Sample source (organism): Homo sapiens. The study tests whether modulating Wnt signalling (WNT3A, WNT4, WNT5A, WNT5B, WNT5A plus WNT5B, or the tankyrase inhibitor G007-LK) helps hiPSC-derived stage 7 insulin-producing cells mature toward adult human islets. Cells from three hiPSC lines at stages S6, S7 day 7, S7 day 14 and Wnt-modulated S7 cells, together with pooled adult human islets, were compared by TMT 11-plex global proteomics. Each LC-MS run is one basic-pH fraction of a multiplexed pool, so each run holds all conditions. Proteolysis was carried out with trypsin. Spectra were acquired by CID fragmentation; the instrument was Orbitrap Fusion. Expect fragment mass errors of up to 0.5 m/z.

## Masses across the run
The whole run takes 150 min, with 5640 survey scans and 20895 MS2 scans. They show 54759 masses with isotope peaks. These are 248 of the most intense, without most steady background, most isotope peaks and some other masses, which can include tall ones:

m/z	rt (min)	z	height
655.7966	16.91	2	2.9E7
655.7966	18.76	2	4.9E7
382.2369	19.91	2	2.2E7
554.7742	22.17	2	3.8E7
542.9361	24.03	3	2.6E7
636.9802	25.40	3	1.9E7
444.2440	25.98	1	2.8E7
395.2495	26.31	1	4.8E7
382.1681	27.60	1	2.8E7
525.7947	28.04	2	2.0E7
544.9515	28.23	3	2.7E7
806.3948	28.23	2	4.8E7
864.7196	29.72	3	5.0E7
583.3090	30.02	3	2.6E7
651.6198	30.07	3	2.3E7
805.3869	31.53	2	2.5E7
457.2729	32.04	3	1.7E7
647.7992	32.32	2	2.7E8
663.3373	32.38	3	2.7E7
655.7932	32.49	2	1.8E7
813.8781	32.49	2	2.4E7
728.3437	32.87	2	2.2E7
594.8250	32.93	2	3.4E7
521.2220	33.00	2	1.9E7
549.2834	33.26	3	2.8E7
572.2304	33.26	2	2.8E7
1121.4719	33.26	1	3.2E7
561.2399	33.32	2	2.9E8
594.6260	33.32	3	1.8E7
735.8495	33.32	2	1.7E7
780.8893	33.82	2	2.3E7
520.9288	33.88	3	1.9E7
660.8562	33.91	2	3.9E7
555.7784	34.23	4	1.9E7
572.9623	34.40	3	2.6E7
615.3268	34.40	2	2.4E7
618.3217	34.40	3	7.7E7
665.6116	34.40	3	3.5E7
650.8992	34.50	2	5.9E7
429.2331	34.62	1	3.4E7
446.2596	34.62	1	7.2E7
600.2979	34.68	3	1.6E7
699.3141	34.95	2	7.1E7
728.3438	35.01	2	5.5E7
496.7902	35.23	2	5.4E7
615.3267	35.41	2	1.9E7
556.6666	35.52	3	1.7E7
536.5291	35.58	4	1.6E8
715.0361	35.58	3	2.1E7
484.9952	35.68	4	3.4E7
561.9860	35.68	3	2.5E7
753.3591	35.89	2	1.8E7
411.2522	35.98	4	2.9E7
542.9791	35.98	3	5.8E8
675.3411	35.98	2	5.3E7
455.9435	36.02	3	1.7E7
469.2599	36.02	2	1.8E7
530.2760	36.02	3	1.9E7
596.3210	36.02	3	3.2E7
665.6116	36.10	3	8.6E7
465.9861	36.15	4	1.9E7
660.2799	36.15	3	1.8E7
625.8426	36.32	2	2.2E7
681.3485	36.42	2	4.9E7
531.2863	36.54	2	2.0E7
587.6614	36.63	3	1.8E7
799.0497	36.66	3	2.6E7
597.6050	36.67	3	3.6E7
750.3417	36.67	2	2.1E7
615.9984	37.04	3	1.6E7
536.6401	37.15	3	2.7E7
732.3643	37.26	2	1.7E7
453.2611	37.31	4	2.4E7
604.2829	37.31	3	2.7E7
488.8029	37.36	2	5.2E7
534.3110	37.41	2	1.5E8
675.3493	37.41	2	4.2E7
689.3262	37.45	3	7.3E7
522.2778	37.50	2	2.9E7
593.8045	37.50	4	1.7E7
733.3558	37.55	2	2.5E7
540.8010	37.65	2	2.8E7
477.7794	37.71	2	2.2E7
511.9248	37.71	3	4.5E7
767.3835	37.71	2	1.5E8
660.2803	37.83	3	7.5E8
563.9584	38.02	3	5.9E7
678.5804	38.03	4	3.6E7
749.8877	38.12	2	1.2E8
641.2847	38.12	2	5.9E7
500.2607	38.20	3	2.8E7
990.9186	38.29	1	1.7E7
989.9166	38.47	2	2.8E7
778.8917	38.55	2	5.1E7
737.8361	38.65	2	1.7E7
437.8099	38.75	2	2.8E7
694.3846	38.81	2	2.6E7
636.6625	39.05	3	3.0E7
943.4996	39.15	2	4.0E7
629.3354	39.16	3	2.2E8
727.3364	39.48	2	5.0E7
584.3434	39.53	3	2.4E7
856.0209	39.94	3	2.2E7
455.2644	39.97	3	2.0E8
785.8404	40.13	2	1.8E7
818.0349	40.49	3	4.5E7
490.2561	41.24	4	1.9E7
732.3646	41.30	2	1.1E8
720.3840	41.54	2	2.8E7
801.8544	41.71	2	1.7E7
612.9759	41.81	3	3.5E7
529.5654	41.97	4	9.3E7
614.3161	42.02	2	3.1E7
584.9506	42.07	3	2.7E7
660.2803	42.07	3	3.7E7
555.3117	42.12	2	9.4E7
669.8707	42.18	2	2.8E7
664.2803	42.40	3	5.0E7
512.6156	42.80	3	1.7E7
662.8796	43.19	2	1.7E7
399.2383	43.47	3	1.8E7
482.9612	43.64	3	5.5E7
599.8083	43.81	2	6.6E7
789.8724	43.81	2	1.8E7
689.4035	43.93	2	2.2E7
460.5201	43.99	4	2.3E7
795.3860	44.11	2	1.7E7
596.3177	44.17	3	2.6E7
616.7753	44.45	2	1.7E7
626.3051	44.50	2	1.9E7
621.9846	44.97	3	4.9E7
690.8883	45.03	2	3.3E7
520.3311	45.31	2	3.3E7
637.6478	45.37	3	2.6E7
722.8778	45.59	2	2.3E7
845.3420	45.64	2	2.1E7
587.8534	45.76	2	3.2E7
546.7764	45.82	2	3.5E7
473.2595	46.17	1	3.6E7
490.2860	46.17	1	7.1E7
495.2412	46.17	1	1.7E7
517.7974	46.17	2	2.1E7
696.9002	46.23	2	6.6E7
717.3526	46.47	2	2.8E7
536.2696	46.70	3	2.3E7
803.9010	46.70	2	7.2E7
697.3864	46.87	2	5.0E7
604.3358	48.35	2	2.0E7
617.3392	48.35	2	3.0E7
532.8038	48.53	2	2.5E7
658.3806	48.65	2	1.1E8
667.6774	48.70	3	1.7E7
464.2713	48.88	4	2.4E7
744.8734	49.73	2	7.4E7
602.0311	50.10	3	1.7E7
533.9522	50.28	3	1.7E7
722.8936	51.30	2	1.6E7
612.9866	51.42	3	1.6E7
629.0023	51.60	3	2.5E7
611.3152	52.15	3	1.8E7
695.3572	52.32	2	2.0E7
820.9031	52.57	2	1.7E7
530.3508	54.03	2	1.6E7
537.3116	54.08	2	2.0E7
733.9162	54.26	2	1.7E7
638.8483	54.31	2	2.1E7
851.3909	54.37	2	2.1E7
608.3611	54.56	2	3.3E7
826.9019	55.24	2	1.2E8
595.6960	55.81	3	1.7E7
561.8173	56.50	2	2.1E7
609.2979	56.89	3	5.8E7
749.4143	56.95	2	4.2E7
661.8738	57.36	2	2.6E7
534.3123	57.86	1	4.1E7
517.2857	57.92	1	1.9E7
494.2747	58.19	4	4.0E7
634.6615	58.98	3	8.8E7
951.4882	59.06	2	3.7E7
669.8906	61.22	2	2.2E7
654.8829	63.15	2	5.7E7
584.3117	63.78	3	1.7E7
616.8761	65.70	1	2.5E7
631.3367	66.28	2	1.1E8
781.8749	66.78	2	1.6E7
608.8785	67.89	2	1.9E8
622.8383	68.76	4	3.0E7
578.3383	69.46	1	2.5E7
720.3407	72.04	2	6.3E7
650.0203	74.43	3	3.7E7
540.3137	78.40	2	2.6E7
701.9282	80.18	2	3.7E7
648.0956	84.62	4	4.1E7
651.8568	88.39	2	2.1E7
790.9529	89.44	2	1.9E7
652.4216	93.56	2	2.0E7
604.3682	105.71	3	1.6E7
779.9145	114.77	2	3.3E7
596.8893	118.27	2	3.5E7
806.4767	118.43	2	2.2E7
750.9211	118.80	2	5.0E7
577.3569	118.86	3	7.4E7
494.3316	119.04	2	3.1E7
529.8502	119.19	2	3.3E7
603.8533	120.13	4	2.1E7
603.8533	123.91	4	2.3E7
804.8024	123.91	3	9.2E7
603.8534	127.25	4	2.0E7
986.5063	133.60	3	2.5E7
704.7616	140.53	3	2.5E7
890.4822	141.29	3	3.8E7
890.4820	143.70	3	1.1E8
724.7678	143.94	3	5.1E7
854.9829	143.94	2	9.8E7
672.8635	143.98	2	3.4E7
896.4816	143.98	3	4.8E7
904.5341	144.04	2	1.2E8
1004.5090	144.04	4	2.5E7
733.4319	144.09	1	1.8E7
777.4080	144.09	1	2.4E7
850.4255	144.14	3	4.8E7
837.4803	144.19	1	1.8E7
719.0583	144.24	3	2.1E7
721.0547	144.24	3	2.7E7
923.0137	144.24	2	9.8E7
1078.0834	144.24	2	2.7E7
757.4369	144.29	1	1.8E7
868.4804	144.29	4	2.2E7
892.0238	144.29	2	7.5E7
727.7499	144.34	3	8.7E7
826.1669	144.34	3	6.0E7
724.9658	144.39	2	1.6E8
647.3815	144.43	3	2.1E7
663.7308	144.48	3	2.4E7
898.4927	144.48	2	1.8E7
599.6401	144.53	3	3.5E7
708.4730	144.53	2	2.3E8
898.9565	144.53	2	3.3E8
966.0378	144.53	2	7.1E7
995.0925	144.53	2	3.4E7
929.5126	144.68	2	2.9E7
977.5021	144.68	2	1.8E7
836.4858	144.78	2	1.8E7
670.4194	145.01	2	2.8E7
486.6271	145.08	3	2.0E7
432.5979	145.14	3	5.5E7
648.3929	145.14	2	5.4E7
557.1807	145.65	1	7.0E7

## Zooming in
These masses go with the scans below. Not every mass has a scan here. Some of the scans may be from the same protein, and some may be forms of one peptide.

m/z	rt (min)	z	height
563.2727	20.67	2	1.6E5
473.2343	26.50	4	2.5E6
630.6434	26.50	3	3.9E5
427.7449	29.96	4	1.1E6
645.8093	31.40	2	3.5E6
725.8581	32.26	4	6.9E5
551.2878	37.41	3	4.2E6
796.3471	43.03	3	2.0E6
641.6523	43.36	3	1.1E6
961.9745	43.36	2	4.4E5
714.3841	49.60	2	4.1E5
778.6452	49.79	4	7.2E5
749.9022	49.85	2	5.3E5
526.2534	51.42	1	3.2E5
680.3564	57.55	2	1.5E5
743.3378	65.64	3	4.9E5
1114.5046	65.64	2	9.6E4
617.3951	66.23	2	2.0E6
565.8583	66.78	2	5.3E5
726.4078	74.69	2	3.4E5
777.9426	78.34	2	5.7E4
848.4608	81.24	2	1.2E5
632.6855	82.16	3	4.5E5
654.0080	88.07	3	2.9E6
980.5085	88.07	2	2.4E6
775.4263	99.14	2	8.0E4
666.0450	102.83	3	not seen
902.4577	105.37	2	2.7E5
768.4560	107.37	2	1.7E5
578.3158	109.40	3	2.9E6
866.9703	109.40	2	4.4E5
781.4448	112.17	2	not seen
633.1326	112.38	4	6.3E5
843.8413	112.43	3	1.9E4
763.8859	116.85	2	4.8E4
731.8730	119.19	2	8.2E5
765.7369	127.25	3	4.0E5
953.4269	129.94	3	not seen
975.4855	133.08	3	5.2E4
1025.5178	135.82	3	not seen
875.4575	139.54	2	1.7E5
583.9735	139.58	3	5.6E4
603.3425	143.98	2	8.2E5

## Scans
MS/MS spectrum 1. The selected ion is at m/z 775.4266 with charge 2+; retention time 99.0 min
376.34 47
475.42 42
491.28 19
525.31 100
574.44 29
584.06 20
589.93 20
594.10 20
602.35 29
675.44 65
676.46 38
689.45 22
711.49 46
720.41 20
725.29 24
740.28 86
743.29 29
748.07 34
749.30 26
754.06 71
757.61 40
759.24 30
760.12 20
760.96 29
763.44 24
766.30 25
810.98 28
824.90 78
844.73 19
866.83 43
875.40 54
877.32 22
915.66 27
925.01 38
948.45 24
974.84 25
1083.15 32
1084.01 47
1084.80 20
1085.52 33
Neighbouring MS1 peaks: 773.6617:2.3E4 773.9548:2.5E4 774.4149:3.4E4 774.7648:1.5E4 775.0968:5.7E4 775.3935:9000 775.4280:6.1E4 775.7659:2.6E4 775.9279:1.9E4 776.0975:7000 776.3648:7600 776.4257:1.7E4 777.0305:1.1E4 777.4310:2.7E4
Best match: [TMT6plex]-WMNSLSPEK[TMT6plex] (0.90)
Assignments:
| m/z | ion |
|---|---|
| 376.34 | y1 |
| 602.35 | y3 |
| 689.45 | y4 |
| 720.41 | a4 |
| 766.30 | precursor-18^2 |
| 948.45 | b6 |

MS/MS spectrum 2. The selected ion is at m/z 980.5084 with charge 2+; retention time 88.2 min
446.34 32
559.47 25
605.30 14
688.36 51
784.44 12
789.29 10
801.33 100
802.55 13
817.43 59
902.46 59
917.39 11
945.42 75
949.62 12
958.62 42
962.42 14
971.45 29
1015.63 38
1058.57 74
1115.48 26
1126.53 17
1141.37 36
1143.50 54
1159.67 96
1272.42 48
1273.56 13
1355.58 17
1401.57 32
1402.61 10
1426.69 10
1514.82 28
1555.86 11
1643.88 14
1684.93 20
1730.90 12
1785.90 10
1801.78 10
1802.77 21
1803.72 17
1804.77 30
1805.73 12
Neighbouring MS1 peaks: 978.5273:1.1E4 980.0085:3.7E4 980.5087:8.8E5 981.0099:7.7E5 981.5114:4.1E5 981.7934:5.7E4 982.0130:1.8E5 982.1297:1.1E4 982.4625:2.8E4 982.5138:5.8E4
Best match: [TMT6plex]-SELEEQLTPVAEETR (0.99)
Assignments:
| m/z | ion |
|---|---|
| 446.34 | b2 |
| 559.47 | b3 |
| 605.30 | y5 |
| 688.36 | b4 |
| 784.44 | y7-17 |
| 789.29 | a5 |
| 801.33 | y7 |
| 817.43 | b5 |
| 902.46 | y8 |
| 917.39 | a6 |
| 945.42 | b6 |
| 971.45 | precursor-18^2 |
| 1015.63 | y9 |
| 1058.57 | b7 |
| 1126.53 | y10-17 |
| 1143.50 | y10 |
| 1159.67 | b8 |
| 1272.42 | y11 |
| 1273.56 | y11 iso1 |
| 1355.58 | b10 |
| 1401.57 | y12 |
| 1402.61 | y12 iso1 |
| 1426.69 | b11 |
| 1514.82 | y13 |
| 1555.86 | b12 |
| 1643.88 | y14 |
| 1684.93 | b13 |
| 1785.90 | b14 |

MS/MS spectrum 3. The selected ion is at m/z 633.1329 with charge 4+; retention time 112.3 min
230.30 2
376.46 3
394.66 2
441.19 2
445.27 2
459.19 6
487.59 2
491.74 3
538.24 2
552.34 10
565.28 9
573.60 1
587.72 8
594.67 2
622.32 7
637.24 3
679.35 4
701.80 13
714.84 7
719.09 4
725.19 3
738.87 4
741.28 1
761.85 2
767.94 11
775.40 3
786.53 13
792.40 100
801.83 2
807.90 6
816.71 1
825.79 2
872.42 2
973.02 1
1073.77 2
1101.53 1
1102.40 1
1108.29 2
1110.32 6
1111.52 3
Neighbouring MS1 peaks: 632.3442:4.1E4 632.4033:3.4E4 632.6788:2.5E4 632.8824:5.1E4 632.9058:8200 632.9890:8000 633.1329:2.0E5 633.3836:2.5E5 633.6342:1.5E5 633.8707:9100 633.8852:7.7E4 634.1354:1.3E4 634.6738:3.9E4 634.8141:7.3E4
Best match: [TMT6plex]-SLK[TMT6plex]EGEAVEFTFK[TMT6plex]K[TMT6plex] (0.99)
Assignments:
| m/z | ion |
|---|---|
| 376.46 | y1 |
| 487.59 | b5^2 |
| 565.28 | y5^2 |
| 587.72 | b7^2 |
| 701.80 | b9^2 |
| 825.79 | b11^2 |

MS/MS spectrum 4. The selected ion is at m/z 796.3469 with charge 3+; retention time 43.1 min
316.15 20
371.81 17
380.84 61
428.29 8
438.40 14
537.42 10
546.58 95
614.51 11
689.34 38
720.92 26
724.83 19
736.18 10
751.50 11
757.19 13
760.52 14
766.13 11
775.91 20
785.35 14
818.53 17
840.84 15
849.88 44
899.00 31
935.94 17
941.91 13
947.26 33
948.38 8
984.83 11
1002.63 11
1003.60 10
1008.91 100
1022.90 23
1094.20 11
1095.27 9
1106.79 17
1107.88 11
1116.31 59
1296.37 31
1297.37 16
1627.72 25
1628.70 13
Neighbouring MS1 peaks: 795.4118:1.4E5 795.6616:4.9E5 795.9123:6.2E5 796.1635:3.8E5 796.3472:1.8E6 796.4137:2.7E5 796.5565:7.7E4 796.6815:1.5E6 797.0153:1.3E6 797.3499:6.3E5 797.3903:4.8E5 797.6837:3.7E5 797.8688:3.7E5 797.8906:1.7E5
Best match: [TMT6plex]-IAC[Carbamidomethyl]DEEFSDSEDEGEGGRR (0.99)
Assignments:
| m/z | ion |
|---|---|
| 316.15 | y6^2 |
| 380.84 | y7^2 |
| 428.29 | y4-17 |
| 438.40 | y8^2 |
| 537.42 | y10-18^2 |
| 546.58 | y10^2 |
| 689.34 | b4 |
| 720.92 | y13^2 |
| 757.19 | b11^2 |
| 760.52 | y7 |
| 785.35 | y14^2 |
| 818.53 | b5 |
| 840.84 | y15-18^2 |
| 849.88 | y15^2 |
| 947.26 | b6 |
| 948.38 | b6 iso1 |
| 1022.90 | y18^2 |
| 1106.79 | b18^2 |
| 1296.37 | b9 |
| 1297.37 | b9 iso1 |
| 1627.72 | b12 |
| 1628.70 | b12 iso1 |

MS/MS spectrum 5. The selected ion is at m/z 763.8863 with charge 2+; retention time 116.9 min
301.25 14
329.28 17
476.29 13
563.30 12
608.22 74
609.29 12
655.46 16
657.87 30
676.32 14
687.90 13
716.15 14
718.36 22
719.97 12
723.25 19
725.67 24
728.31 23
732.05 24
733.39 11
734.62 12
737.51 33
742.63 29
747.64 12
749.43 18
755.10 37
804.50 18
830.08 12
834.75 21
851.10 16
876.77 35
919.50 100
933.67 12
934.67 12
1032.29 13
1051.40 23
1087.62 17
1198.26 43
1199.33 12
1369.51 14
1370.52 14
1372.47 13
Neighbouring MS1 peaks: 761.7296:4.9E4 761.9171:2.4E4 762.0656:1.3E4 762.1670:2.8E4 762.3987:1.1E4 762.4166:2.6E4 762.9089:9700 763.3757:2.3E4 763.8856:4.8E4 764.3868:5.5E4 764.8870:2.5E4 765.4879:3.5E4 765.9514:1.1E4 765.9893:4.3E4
Best match: [TMT6plex]-VFSLQDLC[Carbamidomethyl]C[Carbamidomethyl]R (0.99)
Assignments:
| m/z | ion |
|---|---|
| 301.25 | a1 |
| 329.28 | b1 |
| 476.29 | b2 |
| 563.30 | b3 |
| 608.22 | y4 |
| 609.29 | y4 iso1 |
| 676.32 | b4 |
| 723.25 | y5 |
| 755.10 | precursor-18^2 |
| 804.50 | b5 |
| 851.10 | y6 |
| 919.50 | b6 |
| 1051.40 | y8 |
| 1198.26 | y9 |
| 1199.33 | y9 iso1 |

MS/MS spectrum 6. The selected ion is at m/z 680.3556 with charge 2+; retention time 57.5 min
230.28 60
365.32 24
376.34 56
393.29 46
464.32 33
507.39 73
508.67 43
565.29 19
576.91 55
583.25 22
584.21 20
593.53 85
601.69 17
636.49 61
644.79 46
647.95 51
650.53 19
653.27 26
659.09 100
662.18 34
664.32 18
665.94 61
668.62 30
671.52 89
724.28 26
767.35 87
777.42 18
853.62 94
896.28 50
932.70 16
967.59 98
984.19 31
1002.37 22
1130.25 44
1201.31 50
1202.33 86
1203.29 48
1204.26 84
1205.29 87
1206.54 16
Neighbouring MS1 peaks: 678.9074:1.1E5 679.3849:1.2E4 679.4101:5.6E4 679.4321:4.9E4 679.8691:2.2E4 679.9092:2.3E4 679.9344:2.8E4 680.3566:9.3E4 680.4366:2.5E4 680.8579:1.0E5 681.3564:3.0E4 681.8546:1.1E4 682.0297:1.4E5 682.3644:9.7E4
Best match: [TMT6plex]-YAEMEMK[TMT6plex] (0.99)
Assignments:
| m/z | ion |
|---|---|
| 365.32 | a1 |
| 376.34 | y1 |
| 393.29 | b1 |
| 464.32 | b2 |
| 507.39 | y2 |
| 565.29 | a3 |
| 593.53 | b3 |
| 636.49 | y3 |
| 671.52 | precursor-18^2 |
| 724.28 | b4 |
| 767.35 | y4 |
| 853.62 | b5 |
| 896.28 | y5 |
| 967.59 | y6 |

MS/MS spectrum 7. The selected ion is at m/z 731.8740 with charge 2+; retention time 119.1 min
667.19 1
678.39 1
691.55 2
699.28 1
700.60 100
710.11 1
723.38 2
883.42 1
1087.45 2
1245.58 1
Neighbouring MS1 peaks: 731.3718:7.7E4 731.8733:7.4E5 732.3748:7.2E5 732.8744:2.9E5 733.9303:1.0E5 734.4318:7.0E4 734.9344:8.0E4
Best match: [TMT6plex]-M[Oxidation]GFGFLSMTAR (0.55)
Assignments: no assignments

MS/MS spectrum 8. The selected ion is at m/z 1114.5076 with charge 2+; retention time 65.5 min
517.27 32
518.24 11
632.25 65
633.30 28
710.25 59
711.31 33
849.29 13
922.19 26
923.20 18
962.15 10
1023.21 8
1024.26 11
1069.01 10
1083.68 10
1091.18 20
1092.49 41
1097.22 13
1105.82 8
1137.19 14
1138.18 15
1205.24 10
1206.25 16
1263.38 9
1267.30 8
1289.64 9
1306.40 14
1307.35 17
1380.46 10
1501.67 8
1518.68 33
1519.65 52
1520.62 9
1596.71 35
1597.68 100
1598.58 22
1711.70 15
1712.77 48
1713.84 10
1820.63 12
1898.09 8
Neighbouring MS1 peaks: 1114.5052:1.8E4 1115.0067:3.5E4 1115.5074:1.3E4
Best match: [TMT6plex]-TADDGC[Carbamidomethyl]LENTPDTAEFSR (0.99)
Assignments:
| m/z | ion |
|---|---|
| 517.27 | b3 |
| 518.24 | b3 iso1 |
| 632.25 | b4 |
| 633.30 | b4 iso1 |
| 710.25 | y6 |
| 711.31 | y6 iso1 |
| 849.29 | b6 |
| 922.19 | y8 |
| 923.20 | y8 iso1 |
| 962.15 | b7 |
| 1023.21 | y9 |
| 1091.18 | b8 |
| 1137.19 | y10 |
| 1205.24 | b9 |
| 1289.64 | b10-17 |
| 1306.40 | b10 |
| 1501.67 | b12-17 |
| 1518.68 | b12 |
| 1596.71 | y14 |
| 1711.70 | y15 |

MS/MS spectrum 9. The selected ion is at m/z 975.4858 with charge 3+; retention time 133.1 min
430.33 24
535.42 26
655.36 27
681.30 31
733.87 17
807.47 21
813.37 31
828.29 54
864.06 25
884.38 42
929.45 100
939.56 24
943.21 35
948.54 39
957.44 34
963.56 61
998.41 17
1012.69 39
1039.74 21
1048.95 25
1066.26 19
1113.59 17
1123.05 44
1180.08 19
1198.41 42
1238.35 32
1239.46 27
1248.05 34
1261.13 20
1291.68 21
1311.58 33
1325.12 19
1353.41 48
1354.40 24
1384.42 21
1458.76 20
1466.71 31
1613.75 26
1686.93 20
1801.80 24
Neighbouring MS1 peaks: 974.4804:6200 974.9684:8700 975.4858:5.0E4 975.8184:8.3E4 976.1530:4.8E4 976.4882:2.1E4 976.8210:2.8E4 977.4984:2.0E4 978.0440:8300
Best match: [TMT6plex]-LSPQGTAQGELFLDDGHTFNYQTR (0.99)
Assignments:
| m/z | ion |
|---|---|
| 430.33 | b2 |
| 535.42 | b9^2 |
| 655.36 | b4 |
| 681.30 | y5 |
| 733.87 | y12^2 |
| 807.47 | y13^2 |
| 813.37 | b6 |
| 828.29 | y6 |
| 864.06 | y14^2 |
| 884.38 | b7 |
| 929.45 | y7 |
| 957.44 | y16^2 |
| 998.41 | b17^2 |
| 1048.95 | b18^2 |
| 1066.26 | y8 |
| 1113.59 | b19-18^2 |
| 1123.05 | b19^2 |
| 1198.41 | b10 |
| 1238.35 | y10 |
| 1239.46 | y10 iso1 |
| 1248.05 | y22^2 |
| 1261.13 | b21^2 |
| 1291.68 | y23^2 |
| 1311.58 | b11 |
| 1325.12 | b22^2 |
| 1353.41 | y11 |
| 1354.40 | y11 iso1 |
| 1458.76 | b12 |
| 1466.71 | y12 |
| 1613.75 | y13 |
| 1686.93 | b14 |
| 1801.80 | b15 |

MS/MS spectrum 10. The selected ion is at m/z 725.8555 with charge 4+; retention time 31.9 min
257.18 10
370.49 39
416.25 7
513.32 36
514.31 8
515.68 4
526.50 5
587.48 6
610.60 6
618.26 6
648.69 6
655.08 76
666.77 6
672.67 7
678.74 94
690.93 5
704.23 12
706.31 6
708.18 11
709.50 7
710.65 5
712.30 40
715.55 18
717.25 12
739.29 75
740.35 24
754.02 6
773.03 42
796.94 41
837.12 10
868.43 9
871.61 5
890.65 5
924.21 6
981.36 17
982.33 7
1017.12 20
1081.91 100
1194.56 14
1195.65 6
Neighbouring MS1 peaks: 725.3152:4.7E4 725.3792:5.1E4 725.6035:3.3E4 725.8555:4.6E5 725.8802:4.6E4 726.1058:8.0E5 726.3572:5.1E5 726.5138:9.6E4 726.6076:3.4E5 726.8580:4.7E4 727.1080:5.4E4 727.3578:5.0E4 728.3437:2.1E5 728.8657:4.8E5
Best match: [TMT6plex]-RREEGPPPPSPDGASSDAEPEPPSGR (0.99)
Assignments:
| m/z | ion |
|---|---|
| 257.18 | y5^2 |
| 370.49 | y7^2 |
| 416.25 | y4 |
| 513.32 | y5 |
| 526.50 | b7^2 |
| 587.48 | b15^3 |
| 655.08 | b17^3 |
| 678.74 | y14^2 or b18^3 |
| 715.55 | b11^2 |
| 739.29 | y7 |
| 740.35 | y7 iso1 |
| 773.03 | b12^2 |
| 796.94 | b21^3 |
| 837.12 | b14^2 |
| 868.43 | y8 |
| 871.61 | b15-18^2 |
| 890.65 | b24^3 |
| 924.21 | b16^2 |
| 981.36 | b17^2 |
| 1017.12 | b18^2 |
| 1081.91 | b19^2 |
| 1194.56 | b21^2 |

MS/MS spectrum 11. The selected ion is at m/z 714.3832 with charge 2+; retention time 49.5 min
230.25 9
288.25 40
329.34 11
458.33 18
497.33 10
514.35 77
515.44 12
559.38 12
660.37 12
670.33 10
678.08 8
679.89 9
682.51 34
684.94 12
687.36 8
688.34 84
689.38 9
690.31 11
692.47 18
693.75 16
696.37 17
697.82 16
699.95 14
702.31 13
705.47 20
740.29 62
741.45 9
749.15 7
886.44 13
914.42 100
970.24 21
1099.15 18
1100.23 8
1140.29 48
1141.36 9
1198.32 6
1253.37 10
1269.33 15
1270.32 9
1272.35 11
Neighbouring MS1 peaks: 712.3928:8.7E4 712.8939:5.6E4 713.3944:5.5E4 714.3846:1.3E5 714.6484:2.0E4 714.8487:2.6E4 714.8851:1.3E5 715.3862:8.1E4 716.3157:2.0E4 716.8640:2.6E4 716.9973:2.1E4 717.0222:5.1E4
Best match: [TMT6plex]-VETEPEPELR (0.99)
Assignments:
| m/z | ion |
|---|---|
| 288.25 | y2 |
| 329.34 | b1 |
| 458.33 | b2 |
| 497.33 | y4-17 |
| 514.35 | y4 |
| 515.44 | y4 iso1 |
| 559.38 | b3 |
| 660.37 | a4 |
| 670.33 | b4-18 |
| 688.34 | b4 |
| 689.38 | b4 iso1 |
| 705.47 | precursor-18^2 |
| 740.29 | y6 |
| 741.45 | y6 iso1 |
| 886.44 | a6 |
| 914.42 | b6 |
| 970.24 | y8 |
| 1140.29 | b8 |
| 1141.36 | b8 iso1 |

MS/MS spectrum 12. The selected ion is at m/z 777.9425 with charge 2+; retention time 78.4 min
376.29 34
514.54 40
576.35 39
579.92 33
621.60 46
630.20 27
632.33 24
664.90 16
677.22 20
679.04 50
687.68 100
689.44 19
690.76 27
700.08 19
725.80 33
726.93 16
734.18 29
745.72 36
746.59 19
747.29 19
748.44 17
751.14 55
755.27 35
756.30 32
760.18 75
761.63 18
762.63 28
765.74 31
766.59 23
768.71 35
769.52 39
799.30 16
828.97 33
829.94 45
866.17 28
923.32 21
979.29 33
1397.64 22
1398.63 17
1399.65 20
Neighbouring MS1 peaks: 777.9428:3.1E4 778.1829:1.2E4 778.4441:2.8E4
Best match: [TMT6plex]-ESGEYAISIK[TMT6plex] (0.99)
Assignments:
| m/z | ion |
|---|---|
| 376.29 | y1 |
| 576.35 | y3 |
| 632.33 | b4 |
| 689.44 | y4 |
| 760.18 | y5 |
| 768.71 | precursor-18^2 |
| 866.17 | b6 |
| 923.32 | y6 |
| 979.29 | b7 |

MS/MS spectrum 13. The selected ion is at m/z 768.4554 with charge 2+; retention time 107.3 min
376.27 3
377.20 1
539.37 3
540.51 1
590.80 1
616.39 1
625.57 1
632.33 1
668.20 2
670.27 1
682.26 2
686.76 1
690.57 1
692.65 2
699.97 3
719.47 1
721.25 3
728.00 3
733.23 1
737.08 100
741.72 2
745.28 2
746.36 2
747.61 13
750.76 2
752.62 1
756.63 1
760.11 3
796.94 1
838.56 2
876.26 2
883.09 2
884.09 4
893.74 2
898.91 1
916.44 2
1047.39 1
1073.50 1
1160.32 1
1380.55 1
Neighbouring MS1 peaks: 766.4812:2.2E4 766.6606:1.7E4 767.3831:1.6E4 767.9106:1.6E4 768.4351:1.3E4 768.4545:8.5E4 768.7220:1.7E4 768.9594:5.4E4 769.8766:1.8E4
Best match: [TMT6plex]-M[Oxidation]IMGIIQQK[TMT6plex] (0.60)
Assignments:
| m/z | ion |
|---|---|
| 376.27 | y1 |

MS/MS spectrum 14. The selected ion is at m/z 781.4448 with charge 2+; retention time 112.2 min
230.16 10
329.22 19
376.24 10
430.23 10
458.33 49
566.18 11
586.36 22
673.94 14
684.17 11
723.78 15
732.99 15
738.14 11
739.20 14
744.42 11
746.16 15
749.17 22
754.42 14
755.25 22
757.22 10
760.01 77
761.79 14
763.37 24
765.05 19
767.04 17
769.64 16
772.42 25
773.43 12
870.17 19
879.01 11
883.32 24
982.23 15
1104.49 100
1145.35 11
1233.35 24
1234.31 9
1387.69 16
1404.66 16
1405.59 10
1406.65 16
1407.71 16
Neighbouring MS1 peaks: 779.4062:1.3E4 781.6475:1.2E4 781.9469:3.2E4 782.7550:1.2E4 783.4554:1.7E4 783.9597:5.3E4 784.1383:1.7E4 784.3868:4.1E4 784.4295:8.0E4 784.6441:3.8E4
Best match: [TMT6plex]-VEPSIQVYLER (0.99)
Assignments:
| m/z | ion |
|---|---|
| 329.22 | b1 |
| 430.23 | a2 |
| 458.33 | b2 |
| 755.25 | b5 |
| 772.42 | precursor-18^2 |
| 883.32 | b6 |
| 982.23 | b7 |
| 1104.49 | y9 |
| 1145.35 | b8 |
| 1233.35 | y10 |
| 1234.31 | y10 iso1 |
| 1387.69 | b10 |

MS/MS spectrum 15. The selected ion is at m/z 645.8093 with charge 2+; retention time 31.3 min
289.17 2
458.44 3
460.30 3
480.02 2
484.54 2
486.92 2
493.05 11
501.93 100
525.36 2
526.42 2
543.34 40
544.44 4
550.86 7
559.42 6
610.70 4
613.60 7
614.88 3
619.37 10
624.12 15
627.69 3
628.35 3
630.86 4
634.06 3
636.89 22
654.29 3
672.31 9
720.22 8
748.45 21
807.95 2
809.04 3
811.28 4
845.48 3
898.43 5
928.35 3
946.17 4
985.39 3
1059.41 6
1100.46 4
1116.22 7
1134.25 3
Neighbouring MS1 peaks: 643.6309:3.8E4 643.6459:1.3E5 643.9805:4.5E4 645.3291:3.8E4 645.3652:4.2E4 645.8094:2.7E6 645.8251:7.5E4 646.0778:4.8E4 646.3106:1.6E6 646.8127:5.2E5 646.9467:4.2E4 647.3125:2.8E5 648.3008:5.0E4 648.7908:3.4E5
Best match: [Acetyl]-MDSSREPTLGR (0.99)
Assignments:
| m/z | ion |
|---|---|
| 289.17 | b2 |
| 458.44 | y8^2 |
| 493.05 | y9-18^2 |
| 501.93 | y9^2 |
| 525.36 | y5-18 |
| 543.34 | y5 |
| 544.44 | y5 iso1 |
| 619.37 | b5 |
| 636.89 | precursor-18^2 |
| 654.29 | y6-18 |
| 672.31 | y6 |
| 720.22 | a6 |
| 748.45 | b6 |
| 845.48 | b7 |
| 898.43 | y8-17 |
| 928.35 | b8-18 |
| 985.39 | y9-17 |
| 1059.41 | b9 |
| 1100.46 | y10-17 |

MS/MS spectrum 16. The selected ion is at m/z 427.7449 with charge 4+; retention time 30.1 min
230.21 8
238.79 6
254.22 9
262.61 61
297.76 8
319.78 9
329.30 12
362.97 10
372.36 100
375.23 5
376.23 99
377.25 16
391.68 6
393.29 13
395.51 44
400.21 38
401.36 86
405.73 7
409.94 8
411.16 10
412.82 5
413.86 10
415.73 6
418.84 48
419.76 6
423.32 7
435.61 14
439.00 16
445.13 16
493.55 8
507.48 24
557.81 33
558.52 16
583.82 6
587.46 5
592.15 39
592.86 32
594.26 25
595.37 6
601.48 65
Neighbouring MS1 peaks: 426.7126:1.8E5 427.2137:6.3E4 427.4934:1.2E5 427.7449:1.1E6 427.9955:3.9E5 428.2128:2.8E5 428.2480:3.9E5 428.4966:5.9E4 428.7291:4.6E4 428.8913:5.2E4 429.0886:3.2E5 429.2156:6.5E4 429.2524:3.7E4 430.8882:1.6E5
Best match: [TMT6plex]-RRQDSLESMK[TMT6plex] (0.99)
Assignments:
| m/z | ion |
|---|---|
| 254.22 | y2^2 |
| 297.76 | y3^2 |
| 372.36 | b7^3 |
| 376.23 | y1 |
| 377.25 | y1 iso1 |
| 393.29 | b4^2 |
| 401.36 | b8^3 |
| 418.84 | y5^2 |
| 423.32 | precursor-18^4 |
| 445.13 | b9^3 |
| 493.55 | b6^2 |
| 507.48 | y2 |
| 557.81 | b7^2 |
| 583.82 | y8^2 |
| 594.26 | y3 |
| 595.37 | y3 iso1 |
| 601.48 | b8^2 |

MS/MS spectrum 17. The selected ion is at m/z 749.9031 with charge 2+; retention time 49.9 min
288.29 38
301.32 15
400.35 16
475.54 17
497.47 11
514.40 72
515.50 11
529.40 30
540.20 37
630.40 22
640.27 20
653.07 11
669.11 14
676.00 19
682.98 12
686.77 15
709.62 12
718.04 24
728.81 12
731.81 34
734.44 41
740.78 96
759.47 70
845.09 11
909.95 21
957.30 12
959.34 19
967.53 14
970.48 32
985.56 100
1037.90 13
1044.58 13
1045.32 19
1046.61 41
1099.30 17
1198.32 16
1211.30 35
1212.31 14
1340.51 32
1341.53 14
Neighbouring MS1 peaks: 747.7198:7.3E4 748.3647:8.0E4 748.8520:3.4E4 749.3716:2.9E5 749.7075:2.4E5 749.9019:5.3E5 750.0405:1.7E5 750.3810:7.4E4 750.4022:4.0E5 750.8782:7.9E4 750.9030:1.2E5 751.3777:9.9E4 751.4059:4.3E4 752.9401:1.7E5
Relative to scan 11, this peptide measures about 71.04 Da heavier. The peaks in common include that scan's y2, y4 and y8. Shifted by that mass: scan 11's b1 to 400.35 (b2 here), b2 to 529.40 (b3 here), b3 to 630.40 (b4 here), b4 to 759.47 (b5 here), b6 to 985.56 (b7 here).
Best match: [TMT6plex]-AVETEPEPELR (0.99)
Assignments:
| m/z | ion |
|---|---|
| 288.29 | y2 |
| 301.32 | b1 |
| 400.35 | b2 |
| 514.40 | y4 |
| 515.50 | y4 iso1 |
| 529.40 | b3 |
| 630.40 | b4 |
| 740.78 | precursor-18^2 |
| 759.47 | b5 |
| 967.53 | b7-18 |
| 970.48 | y8 |
| 985.56 | b7 |

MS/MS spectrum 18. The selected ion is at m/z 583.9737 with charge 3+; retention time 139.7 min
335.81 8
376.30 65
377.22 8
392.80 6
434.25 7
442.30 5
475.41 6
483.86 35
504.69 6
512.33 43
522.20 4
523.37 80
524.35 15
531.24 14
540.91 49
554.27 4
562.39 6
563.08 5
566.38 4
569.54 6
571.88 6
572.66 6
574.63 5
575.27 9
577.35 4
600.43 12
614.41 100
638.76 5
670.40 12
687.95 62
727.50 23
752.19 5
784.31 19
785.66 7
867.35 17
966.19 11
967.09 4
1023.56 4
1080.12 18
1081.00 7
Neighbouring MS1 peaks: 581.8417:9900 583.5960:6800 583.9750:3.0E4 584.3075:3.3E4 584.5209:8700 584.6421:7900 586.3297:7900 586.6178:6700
Best match: [TMT6plex]-SFC[Carbamidomethyl]GADVGGFFK[TMT6plex] (0.99)
Assignments:
| m/z | ion |
|---|---|
| 335.81 | y3^2 |
| 376.30 | y1 |
| 377.22 | y1 iso1 |
| 392.80 | y5^2 |
| 434.25 | b6^2 |
| 442.30 | y6^2 |
| 483.86 | b7^2 |
| 512.33 | b8^2 |
| 523.37 | y2 |
| 524.35 | y2 iso1 |
| 540.91 | b9^2 |
| 614.41 | b10^2 |
| 670.40 | y3 |
| 687.95 | b11^2 |
| 727.50 | y4 |
| 752.19 | b5 |
| 784.31 | y5 |
| 867.35 | b6 |
| 1023.56 | b8 |

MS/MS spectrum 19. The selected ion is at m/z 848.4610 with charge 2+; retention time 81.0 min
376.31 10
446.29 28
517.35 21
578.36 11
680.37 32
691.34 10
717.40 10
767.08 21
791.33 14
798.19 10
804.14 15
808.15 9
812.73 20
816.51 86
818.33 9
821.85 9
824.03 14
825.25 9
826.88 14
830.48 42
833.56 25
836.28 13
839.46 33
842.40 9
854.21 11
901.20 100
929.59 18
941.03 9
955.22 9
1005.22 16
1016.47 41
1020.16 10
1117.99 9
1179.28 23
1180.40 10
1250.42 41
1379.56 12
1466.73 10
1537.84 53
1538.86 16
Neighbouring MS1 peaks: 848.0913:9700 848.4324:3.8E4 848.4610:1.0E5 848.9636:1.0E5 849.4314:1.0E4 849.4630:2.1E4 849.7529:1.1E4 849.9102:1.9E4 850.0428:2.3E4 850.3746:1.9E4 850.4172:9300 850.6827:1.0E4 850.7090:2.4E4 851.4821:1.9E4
Best match: [TMT6plex]-SEAYSSPSIVLSAR (0.99)
Assignments:
| m/z | ion |
|---|---|
| 446.29 | y4 or b2 |
| 517.35 | b3 |
| 680.37 | b4 |
| 767.08 | b5 |
| 836.28 | b6-18 |
| 839.46 | precursor-18^2 |
| 842.40 | y8 |
| 854.21 | b6 |
| 929.59 | y9 |
| 1016.47 | y10 |
| 1179.28 | y11 |
| 1180.40 | y11 iso1 |
| 1250.42 | y12 |
| 1379.56 | y13 |

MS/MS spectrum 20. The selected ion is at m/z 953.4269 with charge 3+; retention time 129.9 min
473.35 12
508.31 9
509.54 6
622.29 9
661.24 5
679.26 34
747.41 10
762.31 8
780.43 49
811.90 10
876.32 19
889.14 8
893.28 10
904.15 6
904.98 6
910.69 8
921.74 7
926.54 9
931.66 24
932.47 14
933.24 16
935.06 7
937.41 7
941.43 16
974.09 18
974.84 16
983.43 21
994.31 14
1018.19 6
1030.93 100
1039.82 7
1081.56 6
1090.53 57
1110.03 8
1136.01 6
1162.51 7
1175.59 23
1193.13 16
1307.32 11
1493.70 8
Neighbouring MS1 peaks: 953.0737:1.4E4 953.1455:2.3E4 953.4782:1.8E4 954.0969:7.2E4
Best match: [TMT6plex]-ELC[Carbamidomethyl]EQEC[Carbamidomethyl]EWEEITITGSDGSTR (0.90)
Assignments:
| m/z | ion |
|---|---|
| 622.29 | y6 |
| 661.24 | y7-18 |
| 679.26 | y7 |
| 747.41 | b9^2 |
| 762.31 | y8-18 |
| 780.43 | y8 |
| 811.90 | b10^2 |
| 876.32 | b11^2 or y9-17 |
| 889.14 | b5 |
| 893.28 | y9 |
| 933.24 | b12^2 |
| 974.84 | b13-18^2 or b13-17^2 |
| 983.43 | b13^2 |
| 994.31 | y10 |
| 1018.19 | b6 |
| 1030.93 | b14-18^2 |
| 1039.82 | b14^2 |
| 1081.56 | b15-18^2 |
| 1090.53 | b15^2 |
| 1110.03 | b16-18^2 |
| 1162.51 | b17^2 |
| 1307.32 | b8 |
| 1493.70 | b9 |

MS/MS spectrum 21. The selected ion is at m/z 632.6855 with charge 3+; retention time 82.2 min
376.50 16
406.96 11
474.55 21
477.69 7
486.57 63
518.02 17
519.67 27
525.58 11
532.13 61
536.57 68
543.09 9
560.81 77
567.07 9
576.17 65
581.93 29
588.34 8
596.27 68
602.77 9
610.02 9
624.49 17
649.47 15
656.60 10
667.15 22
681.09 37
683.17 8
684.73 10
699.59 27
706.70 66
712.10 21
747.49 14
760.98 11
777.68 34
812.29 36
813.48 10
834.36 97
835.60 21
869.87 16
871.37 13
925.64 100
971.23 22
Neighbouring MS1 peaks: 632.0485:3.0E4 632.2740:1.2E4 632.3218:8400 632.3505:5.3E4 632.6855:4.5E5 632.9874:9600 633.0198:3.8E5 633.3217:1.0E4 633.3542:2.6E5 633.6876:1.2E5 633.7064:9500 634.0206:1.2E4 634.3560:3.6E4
Best match: [TMT6plex]-DEPQLLHGAGIC[Carbamidomethyl]K[TMT6plex] (0.99)
Assignments:
| m/z | ion |
|---|---|
| 376.50 | y1 |
| 474.55 | b2 |
| 477.69 | y7-18^2 |
| 486.57 | y7^2 |
| 532.13 | b7^2 |
| 536.57 | y2 |
| 543.09 | y8^2 |
| 596.27 | b9^2 |
| 624.49 | b10^2 |
| 649.47 | y3 |
| 681.09 | b11^2 |
| 699.59 | b4 |
| 706.70 | y4 |
| 712.10 | y11^2 |
| 760.98 | b12^2 |
| 777.68 | y5 |
| 925.64 | b6 |

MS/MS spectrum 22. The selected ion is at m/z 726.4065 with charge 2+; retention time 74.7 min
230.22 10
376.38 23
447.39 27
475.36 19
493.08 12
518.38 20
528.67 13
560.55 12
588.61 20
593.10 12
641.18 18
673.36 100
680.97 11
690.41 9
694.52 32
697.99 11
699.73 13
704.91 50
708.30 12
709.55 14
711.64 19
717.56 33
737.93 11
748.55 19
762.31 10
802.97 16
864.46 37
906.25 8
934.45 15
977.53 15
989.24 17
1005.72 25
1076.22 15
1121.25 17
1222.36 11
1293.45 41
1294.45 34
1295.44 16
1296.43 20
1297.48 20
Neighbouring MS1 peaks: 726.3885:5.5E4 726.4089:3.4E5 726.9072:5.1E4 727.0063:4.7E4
Best match: [TMT6plex]-TGSIC[Carbamidomethyl]WAAK[TMT6plex] (0.99)
Assignments:
| m/z | ion |
|---|---|
| 376.38 | y1 |
| 447.39 | y2 or a3 |
| 475.36 | b3 |
| 518.38 | y3 |
| 588.61 | b4 |
| 717.56 | precursor-18^2 |
| 748.55 | b5 |
| 864.46 | y5 |
| 934.45 | b6 |
| 977.53 | y6 |
| 1005.72 | b7 |

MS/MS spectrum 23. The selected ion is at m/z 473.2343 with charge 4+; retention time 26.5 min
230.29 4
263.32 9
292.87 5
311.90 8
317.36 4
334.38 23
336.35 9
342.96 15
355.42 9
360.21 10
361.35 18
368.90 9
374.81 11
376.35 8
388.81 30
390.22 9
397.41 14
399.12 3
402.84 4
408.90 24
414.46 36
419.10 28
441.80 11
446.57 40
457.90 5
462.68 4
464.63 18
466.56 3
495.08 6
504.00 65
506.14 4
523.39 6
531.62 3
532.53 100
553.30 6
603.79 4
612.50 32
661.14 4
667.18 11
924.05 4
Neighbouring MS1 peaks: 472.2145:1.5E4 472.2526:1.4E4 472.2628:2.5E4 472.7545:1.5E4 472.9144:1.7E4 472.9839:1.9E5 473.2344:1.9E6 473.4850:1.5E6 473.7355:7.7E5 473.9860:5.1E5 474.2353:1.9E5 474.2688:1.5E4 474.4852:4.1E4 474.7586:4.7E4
Best match: [TMT6plex]-C[Carbamidomethyl]YNC[Carbamidomethyl]GGLDHHAK[TMT6plex] (0.99)
Assignments:
| m/z | ion |
|---|---|
| 292.87 | y3^2 |
| 317.36 | y6^3 |
| 334.38 | b3^2 |
| 336.35 | y7^3 |
| 355.42 | y8^3 |
| 361.35 | y4^2 |
| 376.35 | y1 |
| 390.22 | b1 |
| 408.90 | y9^3 |
| 414.46 | b4^2 |
| 419.10 | y5^2 |
| 446.57 | y10^3 |
| 504.00 | y7^2 |
| 523.39 | y8-18^2 |
| 532.53 | y8^2 |
| 553.30 | b2 |
| 612.50 | y9^2 |
| 667.18 | b3 |

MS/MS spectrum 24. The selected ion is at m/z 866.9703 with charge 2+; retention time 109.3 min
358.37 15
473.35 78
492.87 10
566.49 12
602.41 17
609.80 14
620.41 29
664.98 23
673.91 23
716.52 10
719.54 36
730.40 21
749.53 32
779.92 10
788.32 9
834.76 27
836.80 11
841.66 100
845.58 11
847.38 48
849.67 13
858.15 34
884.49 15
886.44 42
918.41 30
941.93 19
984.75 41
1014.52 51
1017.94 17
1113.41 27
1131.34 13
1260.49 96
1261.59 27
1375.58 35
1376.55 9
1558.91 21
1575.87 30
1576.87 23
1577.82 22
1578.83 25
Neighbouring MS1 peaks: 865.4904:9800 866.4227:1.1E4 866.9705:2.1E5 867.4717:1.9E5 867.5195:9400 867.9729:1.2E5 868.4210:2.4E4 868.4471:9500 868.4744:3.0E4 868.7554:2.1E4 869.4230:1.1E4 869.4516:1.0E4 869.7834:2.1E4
Best match: [TMT6plex]-QDFVQHFSQIVR (0.99)
Assignments:
| m/z | ion |
|---|---|
| 358.37 | b1 |
| 473.35 | b2 |
| 492.87 | b6^2 |
| 566.49 | b7^2 |
| 602.41 | y5 |
| 609.80 | b8^2 |
| 620.41 | b3 |
| 673.91 | b9^2 |
| 719.54 | b4 |
| 730.40 | b10^2 |
| 749.53 | y6 |
| 779.92 | b11^2 |
| 847.38 | b5 |
| 858.15 | precursor-18^2 |
| 886.44 | y7 |
| 984.75 | b6 |
| 1014.52 | y8 |
| 1113.41 | y9 or b7-18 |
| 1260.49 | y10 |
| 1261.59 | y10 iso1 |
| 1375.58 | y11 |
| 1376.55 | y11 iso1 |
| 1558.91 | b11 |

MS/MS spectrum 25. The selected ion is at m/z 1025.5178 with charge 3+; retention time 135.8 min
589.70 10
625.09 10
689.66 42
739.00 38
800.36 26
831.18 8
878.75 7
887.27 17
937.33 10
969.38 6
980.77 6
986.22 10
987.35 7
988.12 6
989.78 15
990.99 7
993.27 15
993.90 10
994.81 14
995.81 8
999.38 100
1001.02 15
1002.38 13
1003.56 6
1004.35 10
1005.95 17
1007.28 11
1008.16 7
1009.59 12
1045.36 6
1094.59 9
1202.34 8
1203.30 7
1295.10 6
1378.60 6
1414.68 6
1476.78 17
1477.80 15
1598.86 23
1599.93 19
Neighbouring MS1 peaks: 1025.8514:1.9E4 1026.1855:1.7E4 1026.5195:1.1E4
Best match: [TMT6plex]-RPFFEEAAAEVPSPDSEVSSYSSK[TMT6plex] (0.90)
Assignments:
| m/z | ion |
|---|---|
| 589.70 | b8^2 |
| 625.09 | b9^2 |
| 689.66 | b10^2 |
| 739.00 | b11^2 |
| 800.36 | y5 |
| 831.18 | b13^2 |
| 887.27 | y6 |
| 937.33 | b15^2 |
| 969.38 | y7-17 |
| 980.77 | b16^2 |
| 986.22 | y7 |
| 987.35 | y7 iso1 |
| 1045.36 | b17^2 |
| 1094.59 | b18^2 |
| 1202.34 | y9 |
| 1203.30 | y9 iso1 |
| 1414.68 | y11 |
| 1476.78 | b11 |
| 1477.80 | b11 iso1 |
| 1598.86 | y13 |
| 1599.93 | y13 iso1 |

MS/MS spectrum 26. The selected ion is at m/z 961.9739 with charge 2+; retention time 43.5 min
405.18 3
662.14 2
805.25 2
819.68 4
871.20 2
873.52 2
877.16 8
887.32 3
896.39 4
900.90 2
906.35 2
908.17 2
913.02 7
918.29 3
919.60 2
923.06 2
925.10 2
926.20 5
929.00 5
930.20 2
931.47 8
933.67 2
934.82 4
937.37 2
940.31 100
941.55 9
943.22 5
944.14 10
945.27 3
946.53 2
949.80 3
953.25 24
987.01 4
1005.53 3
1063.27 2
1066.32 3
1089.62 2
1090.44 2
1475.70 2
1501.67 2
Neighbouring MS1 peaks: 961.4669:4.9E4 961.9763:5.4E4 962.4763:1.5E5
Best match: unassigned

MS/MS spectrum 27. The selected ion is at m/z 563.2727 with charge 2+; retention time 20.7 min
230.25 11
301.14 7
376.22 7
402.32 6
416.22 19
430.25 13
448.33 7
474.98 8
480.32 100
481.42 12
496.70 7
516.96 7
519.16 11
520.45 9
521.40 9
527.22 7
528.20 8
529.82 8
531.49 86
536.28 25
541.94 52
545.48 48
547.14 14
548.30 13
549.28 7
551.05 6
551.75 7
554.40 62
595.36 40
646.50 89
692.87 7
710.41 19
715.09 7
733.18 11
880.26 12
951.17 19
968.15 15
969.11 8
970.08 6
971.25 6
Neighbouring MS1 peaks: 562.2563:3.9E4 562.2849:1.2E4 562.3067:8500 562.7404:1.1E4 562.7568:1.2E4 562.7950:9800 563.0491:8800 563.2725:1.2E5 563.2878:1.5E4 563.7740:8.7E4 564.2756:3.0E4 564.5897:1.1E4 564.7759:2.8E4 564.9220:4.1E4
Best match: [TMT6plex]-ADDDSFAR (0.99)
Assignments:
| m/z | ion |
|---|---|
| 301.14 | b1 |
| 376.22 | y3-17 |
| 416.22 | b2 |
| 480.32 | y4 |
| 481.42 | y4 iso1 |
| 531.49 | b3 |
| 554.40 | precursor-18^2 |
| 595.36 | y5 |
| 646.50 | b4 |
| 710.41 | y6 |
| 733.18 | b5 |
| 880.26 | b6 |

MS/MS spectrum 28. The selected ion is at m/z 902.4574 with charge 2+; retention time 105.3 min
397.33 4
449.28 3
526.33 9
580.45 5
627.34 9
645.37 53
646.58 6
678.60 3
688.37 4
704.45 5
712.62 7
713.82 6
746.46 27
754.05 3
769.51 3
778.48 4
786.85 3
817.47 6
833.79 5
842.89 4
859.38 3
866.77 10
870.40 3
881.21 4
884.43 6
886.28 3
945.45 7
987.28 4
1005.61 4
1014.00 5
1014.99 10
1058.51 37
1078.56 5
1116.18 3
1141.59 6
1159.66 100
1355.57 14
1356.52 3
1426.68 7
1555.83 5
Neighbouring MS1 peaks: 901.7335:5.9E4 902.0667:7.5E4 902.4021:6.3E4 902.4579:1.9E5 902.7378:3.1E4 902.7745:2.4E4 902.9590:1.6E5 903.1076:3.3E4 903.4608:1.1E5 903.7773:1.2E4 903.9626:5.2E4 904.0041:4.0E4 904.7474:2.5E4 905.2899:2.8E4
Relative to scan 2, this peptide measures about 156.10 Da lighter. Shared peaks include that scan's b4, b5, b6, b7, b8, b10, b11 and b12. Shifted by that mass: that scan's y5 to 449.28 (y4 here), y7 to 645.37 (y6 here), y8 to 746.46 (y7 here), y9 to 859.38 (y8 here).
Best match: [TMT6plex]-SELEEQLTPVAEET (0.99)
Assignments:
| m/z | ion |
|---|---|
| 449.28 | y4 |
| 627.34 | y6-18 |
| 645.37 | y6 |
| 688.37 | b4 |
| 746.46 | y7 |
| 817.47 | b5 |
| 859.38 | y8 |
| 945.45 | b6 |
| 1058.51 | b7 |
| 1141.59 | b8-18 |
| 1159.66 | b8 |
| 1355.57 | b10 |
| 1356.52 | b10 iso1 |
| 1426.68 | b11 |
| 1555.83 | b12 |

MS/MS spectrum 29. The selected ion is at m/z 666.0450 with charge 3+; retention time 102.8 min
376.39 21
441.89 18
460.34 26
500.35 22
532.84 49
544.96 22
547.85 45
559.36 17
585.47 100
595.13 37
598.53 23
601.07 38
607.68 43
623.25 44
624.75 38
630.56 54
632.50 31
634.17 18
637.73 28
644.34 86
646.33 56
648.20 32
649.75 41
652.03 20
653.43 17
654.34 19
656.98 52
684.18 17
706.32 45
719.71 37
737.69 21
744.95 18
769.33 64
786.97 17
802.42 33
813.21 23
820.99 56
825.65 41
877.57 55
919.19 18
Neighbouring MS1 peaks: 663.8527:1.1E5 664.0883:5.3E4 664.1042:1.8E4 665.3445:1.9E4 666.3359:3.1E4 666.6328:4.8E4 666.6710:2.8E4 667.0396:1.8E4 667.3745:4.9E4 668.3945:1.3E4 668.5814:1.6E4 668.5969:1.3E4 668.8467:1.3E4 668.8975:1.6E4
Best match: no confident match

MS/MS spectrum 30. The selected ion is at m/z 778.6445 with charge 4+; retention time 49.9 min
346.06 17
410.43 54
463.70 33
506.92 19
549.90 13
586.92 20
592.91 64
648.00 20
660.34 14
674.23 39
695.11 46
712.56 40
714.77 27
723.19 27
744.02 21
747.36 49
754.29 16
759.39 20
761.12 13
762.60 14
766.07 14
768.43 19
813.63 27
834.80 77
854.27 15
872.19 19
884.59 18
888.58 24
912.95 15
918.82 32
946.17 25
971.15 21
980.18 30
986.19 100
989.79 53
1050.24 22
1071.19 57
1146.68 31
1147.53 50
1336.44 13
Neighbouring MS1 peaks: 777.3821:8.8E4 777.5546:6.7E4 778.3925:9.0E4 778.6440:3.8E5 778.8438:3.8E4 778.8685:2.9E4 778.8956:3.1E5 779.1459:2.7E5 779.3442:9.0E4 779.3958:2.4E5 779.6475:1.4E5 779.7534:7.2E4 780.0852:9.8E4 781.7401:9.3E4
Best match: [TMT6plex]-EGEEPTVYSDEEEPK[TMT6plex]DESARK[TMT6plex] (0.99)
Assignments:
| m/z | ion |
|---|---|
| 346.06 | y4^2 |
| 410.43 | y5^2 |
| 549.90 | y10^3 |
| 592.91 | y11^3 |
| 674.23 | b4 |
| 695.11 | y8^2 |
| 714.77 | y14^3 |
| 747.36 | y15^3 |
| 759.39 | y9^2 |
| 813.63 | y17^3 |
| 872.19 | b6 |
| 888.58 | y11^2 |
| 918.82 | y20^3 |
| 946.17 | y12^2 |
| 989.79 | y13^2 |
| 1071.19 | y14^2 |
| 1147.53 | b16^2 |
| 1336.44 | b10 |

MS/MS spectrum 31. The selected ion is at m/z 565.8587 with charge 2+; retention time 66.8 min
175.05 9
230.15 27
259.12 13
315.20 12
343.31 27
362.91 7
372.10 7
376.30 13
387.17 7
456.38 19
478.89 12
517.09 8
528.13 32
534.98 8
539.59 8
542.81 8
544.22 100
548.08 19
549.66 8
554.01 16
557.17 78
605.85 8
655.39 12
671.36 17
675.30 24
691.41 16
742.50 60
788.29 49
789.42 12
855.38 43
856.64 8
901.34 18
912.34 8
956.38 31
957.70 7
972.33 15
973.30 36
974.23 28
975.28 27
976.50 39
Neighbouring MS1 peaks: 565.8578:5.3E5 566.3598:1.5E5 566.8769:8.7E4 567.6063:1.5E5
Best match: [TMT6plex]-LLNTAITR (0.99)
Assignments:
| m/z | ion |
|---|---|
| 175.05 | y1 |
| 259.12 | y2-17 |
| 315.20 | a1 |
| 343.31 | b1 |
| 372.10 | y3-17 |
| 456.38 | b2 |
| 557.17 | precursor-18^2 |
| 671.36 | b4 |
| 675.30 | y6 |
| 742.50 | b5 |
| 788.29 | y7 |
| 789.42 | y7 iso1 |
| 855.38 | b6 |
| 956.38 | b7 |

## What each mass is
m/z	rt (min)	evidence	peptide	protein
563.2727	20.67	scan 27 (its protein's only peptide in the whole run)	[TMT6plex]-ADDDSFAR	B3GALT6 (rests on one peptide)
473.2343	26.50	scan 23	[TMT6plex]-C[Carbamidomethyl]YNC[Carbamidomethyl]GGLDHHAK[TMT6plex]	LIN28A (or a close relative)
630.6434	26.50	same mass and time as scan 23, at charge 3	[TMT6plex]-C[Carbamidomethyl]YNC[Carbamidomethyl]GGLDHHAK[TMT6plex]	LIN28A (or a close relative)
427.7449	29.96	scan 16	[TMT6plex]-RRQDSLESMK[TMT6plex]	DSP
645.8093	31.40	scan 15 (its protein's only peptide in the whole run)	[Acetyl]-MDSSREPTLGR	SCGN (rests on one peptide)
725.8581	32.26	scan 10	[TMT6plex]-RREEGPPPPSPDGASSDAEPEPPSGR	SMC4
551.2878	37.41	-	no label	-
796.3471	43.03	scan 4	[TMT6plex]-IAC[Carbamidomethyl]DEEFSDSEDEGEGGRR	HDAC2
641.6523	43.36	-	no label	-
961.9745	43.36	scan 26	no label	-
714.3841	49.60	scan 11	[TMT6plex]-VETEPEPELR	APOE
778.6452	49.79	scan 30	[TMT6plex]-EGEEPTVYSDEEEPK[TMT6plex]DESARK[TMT6plex]	PGRMC1
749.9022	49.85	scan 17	[TMT6plex]-AVETEPEPELR	APOE
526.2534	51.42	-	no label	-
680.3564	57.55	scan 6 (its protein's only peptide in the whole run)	[TMT6plex]-YAEMEMK[TMT6plex]	CRNKL1 (rests on one peptide)
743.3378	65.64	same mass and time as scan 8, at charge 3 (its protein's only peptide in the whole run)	[TMT6plex]-TADDGC[Carbamidomethyl]LENTPDTAEFSR	SCG5 (rests on one peptide)
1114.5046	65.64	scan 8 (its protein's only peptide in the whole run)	[TMT6plex]-TADDGC[Carbamidomethyl]LENTPDTAEFSR	SCG5 (rests on one peptide)
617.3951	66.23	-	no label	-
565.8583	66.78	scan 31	[TMT6plex]-LLNTAITR	HELZ
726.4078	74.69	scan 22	[TMT6plex]-TGSIC[Carbamidomethyl]WAAK[TMT6plex]	STT3A
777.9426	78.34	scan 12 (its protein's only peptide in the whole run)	[TMT6plex]-ESGEYAISIK[TMT6plex]	VAV3 (rests on one peptide)
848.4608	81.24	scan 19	[TMT6plex]-SEAYSSPSIVLSAR	STT3A
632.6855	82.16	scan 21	[TMT6plex]-DEPQLLHGAGIC[Carbamidomethyl]K[TMT6plex]	LIN28A
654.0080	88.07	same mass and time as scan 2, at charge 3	[TMT6plex]-SELEEQLTPVAEETR	APOE
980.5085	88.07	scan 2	[TMT6plex]-SELEEQLTPVAEETR	APOE
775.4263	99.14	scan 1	[TMT6plex]-WMNSLSPEK[TMT6plex]	HELZ
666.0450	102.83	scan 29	no label	-
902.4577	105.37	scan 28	[TMT6plex]-SELEEQLTPVAEET	APOE
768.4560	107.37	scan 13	[TMT6plex]-M[Oxidation]IMGIIQQK[TMT6plex] (uncertain)	SEC24D, if the peptide is right
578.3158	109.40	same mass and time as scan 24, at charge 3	[TMT6plex]-QDFVQHFSQIVR	FDPS
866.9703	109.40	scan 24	[TMT6plex]-QDFVQHFSQIVR	FDPS
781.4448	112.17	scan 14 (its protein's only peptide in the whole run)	[TMT6plex]-VEPSIQVYLER	ZNF292 (rests on one peptide)
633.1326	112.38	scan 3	[TMT6plex]-SLK[TMT6plex]EGEAVEFTFK[TMT6plex]K[TMT6plex]	LIN28A
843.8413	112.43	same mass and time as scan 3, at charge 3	[TMT6plex]-SLK[TMT6plex]EGEAVEFTFK[TMT6plex]K[TMT6plex]	LIN28A
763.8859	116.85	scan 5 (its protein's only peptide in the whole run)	[TMT6plex]-VFSLQDLC[Carbamidomethyl]C[Carbamidomethyl]R	RAB40C (rests on one peptide)
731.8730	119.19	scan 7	[TMT6plex]-M[Oxidation]GFGFLSMTAR (uncertain)	LIN28A, if the peptide is right
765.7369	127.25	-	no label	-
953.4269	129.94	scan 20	[TMT6plex]-ELC[Carbamidomethyl]EQEC[Carbamidomethyl]EWEEITITGSDGSTR	DSP
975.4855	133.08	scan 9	[TMT6plex]-LSPQGTAQGELFLDDGHTFNYQTR	GANAB
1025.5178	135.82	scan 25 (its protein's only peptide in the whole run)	[TMT6plex]-RPFFEEAAAEVPSPDSEVSSYSSK[TMT6plex]	MAGEE1 (rests on one peptide)
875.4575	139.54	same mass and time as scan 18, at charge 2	[TMT6plex]-SFC[Carbamidomethyl]GADVGGFFK[TMT6plex]	GANAB
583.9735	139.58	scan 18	[TMT6plex]-SFC[Carbamidomethyl]GADVGGFFK[TMT6plex]	GANAB
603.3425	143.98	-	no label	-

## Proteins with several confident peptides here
- Scans 1 and 31: 2 peptides of Probable helicase with zinc finger domain (HELZ, P42694). These scans cover residues 243-251 and 1033-1040 of its 1942 residues.
- Scans 2, 11, 17 and 28: 4 peptides of Apolipoprotein E (APOE, P02649). These scans cover residues 23-33 and 94-108 of its 317 residues.
- Scans 3, 21 and 23: 3 peptides of Protein lin-28 homolog A (LIN28A, Q9H9Z2). These scans cover residues 33-45, 86-99 and 139-150 of its 209 residues. 1 of the peptides could also come from a close relative. Scan 7 may belong here too.
- Scans 9 and 18: 2 peptides of Neutral alpha-glucosidase AB (GANAB, Q14697). These scans cover residues 642-653 and 834-857 of its 944 residues.
- Scans 16 and 20: 2 peptides of Desmoplakin (DSP, P15924). These scans cover residues 907-916 and 2495-2516 of its 2871 residues.
- Scans 19 and 22: 2 peptides of Dolichyl-diphosphooligosaccharide--protein glycosyltransferase subunit STT3A (STT3A, P46977). These scans cover residues 189-197 and 480-493 of its 705 residues.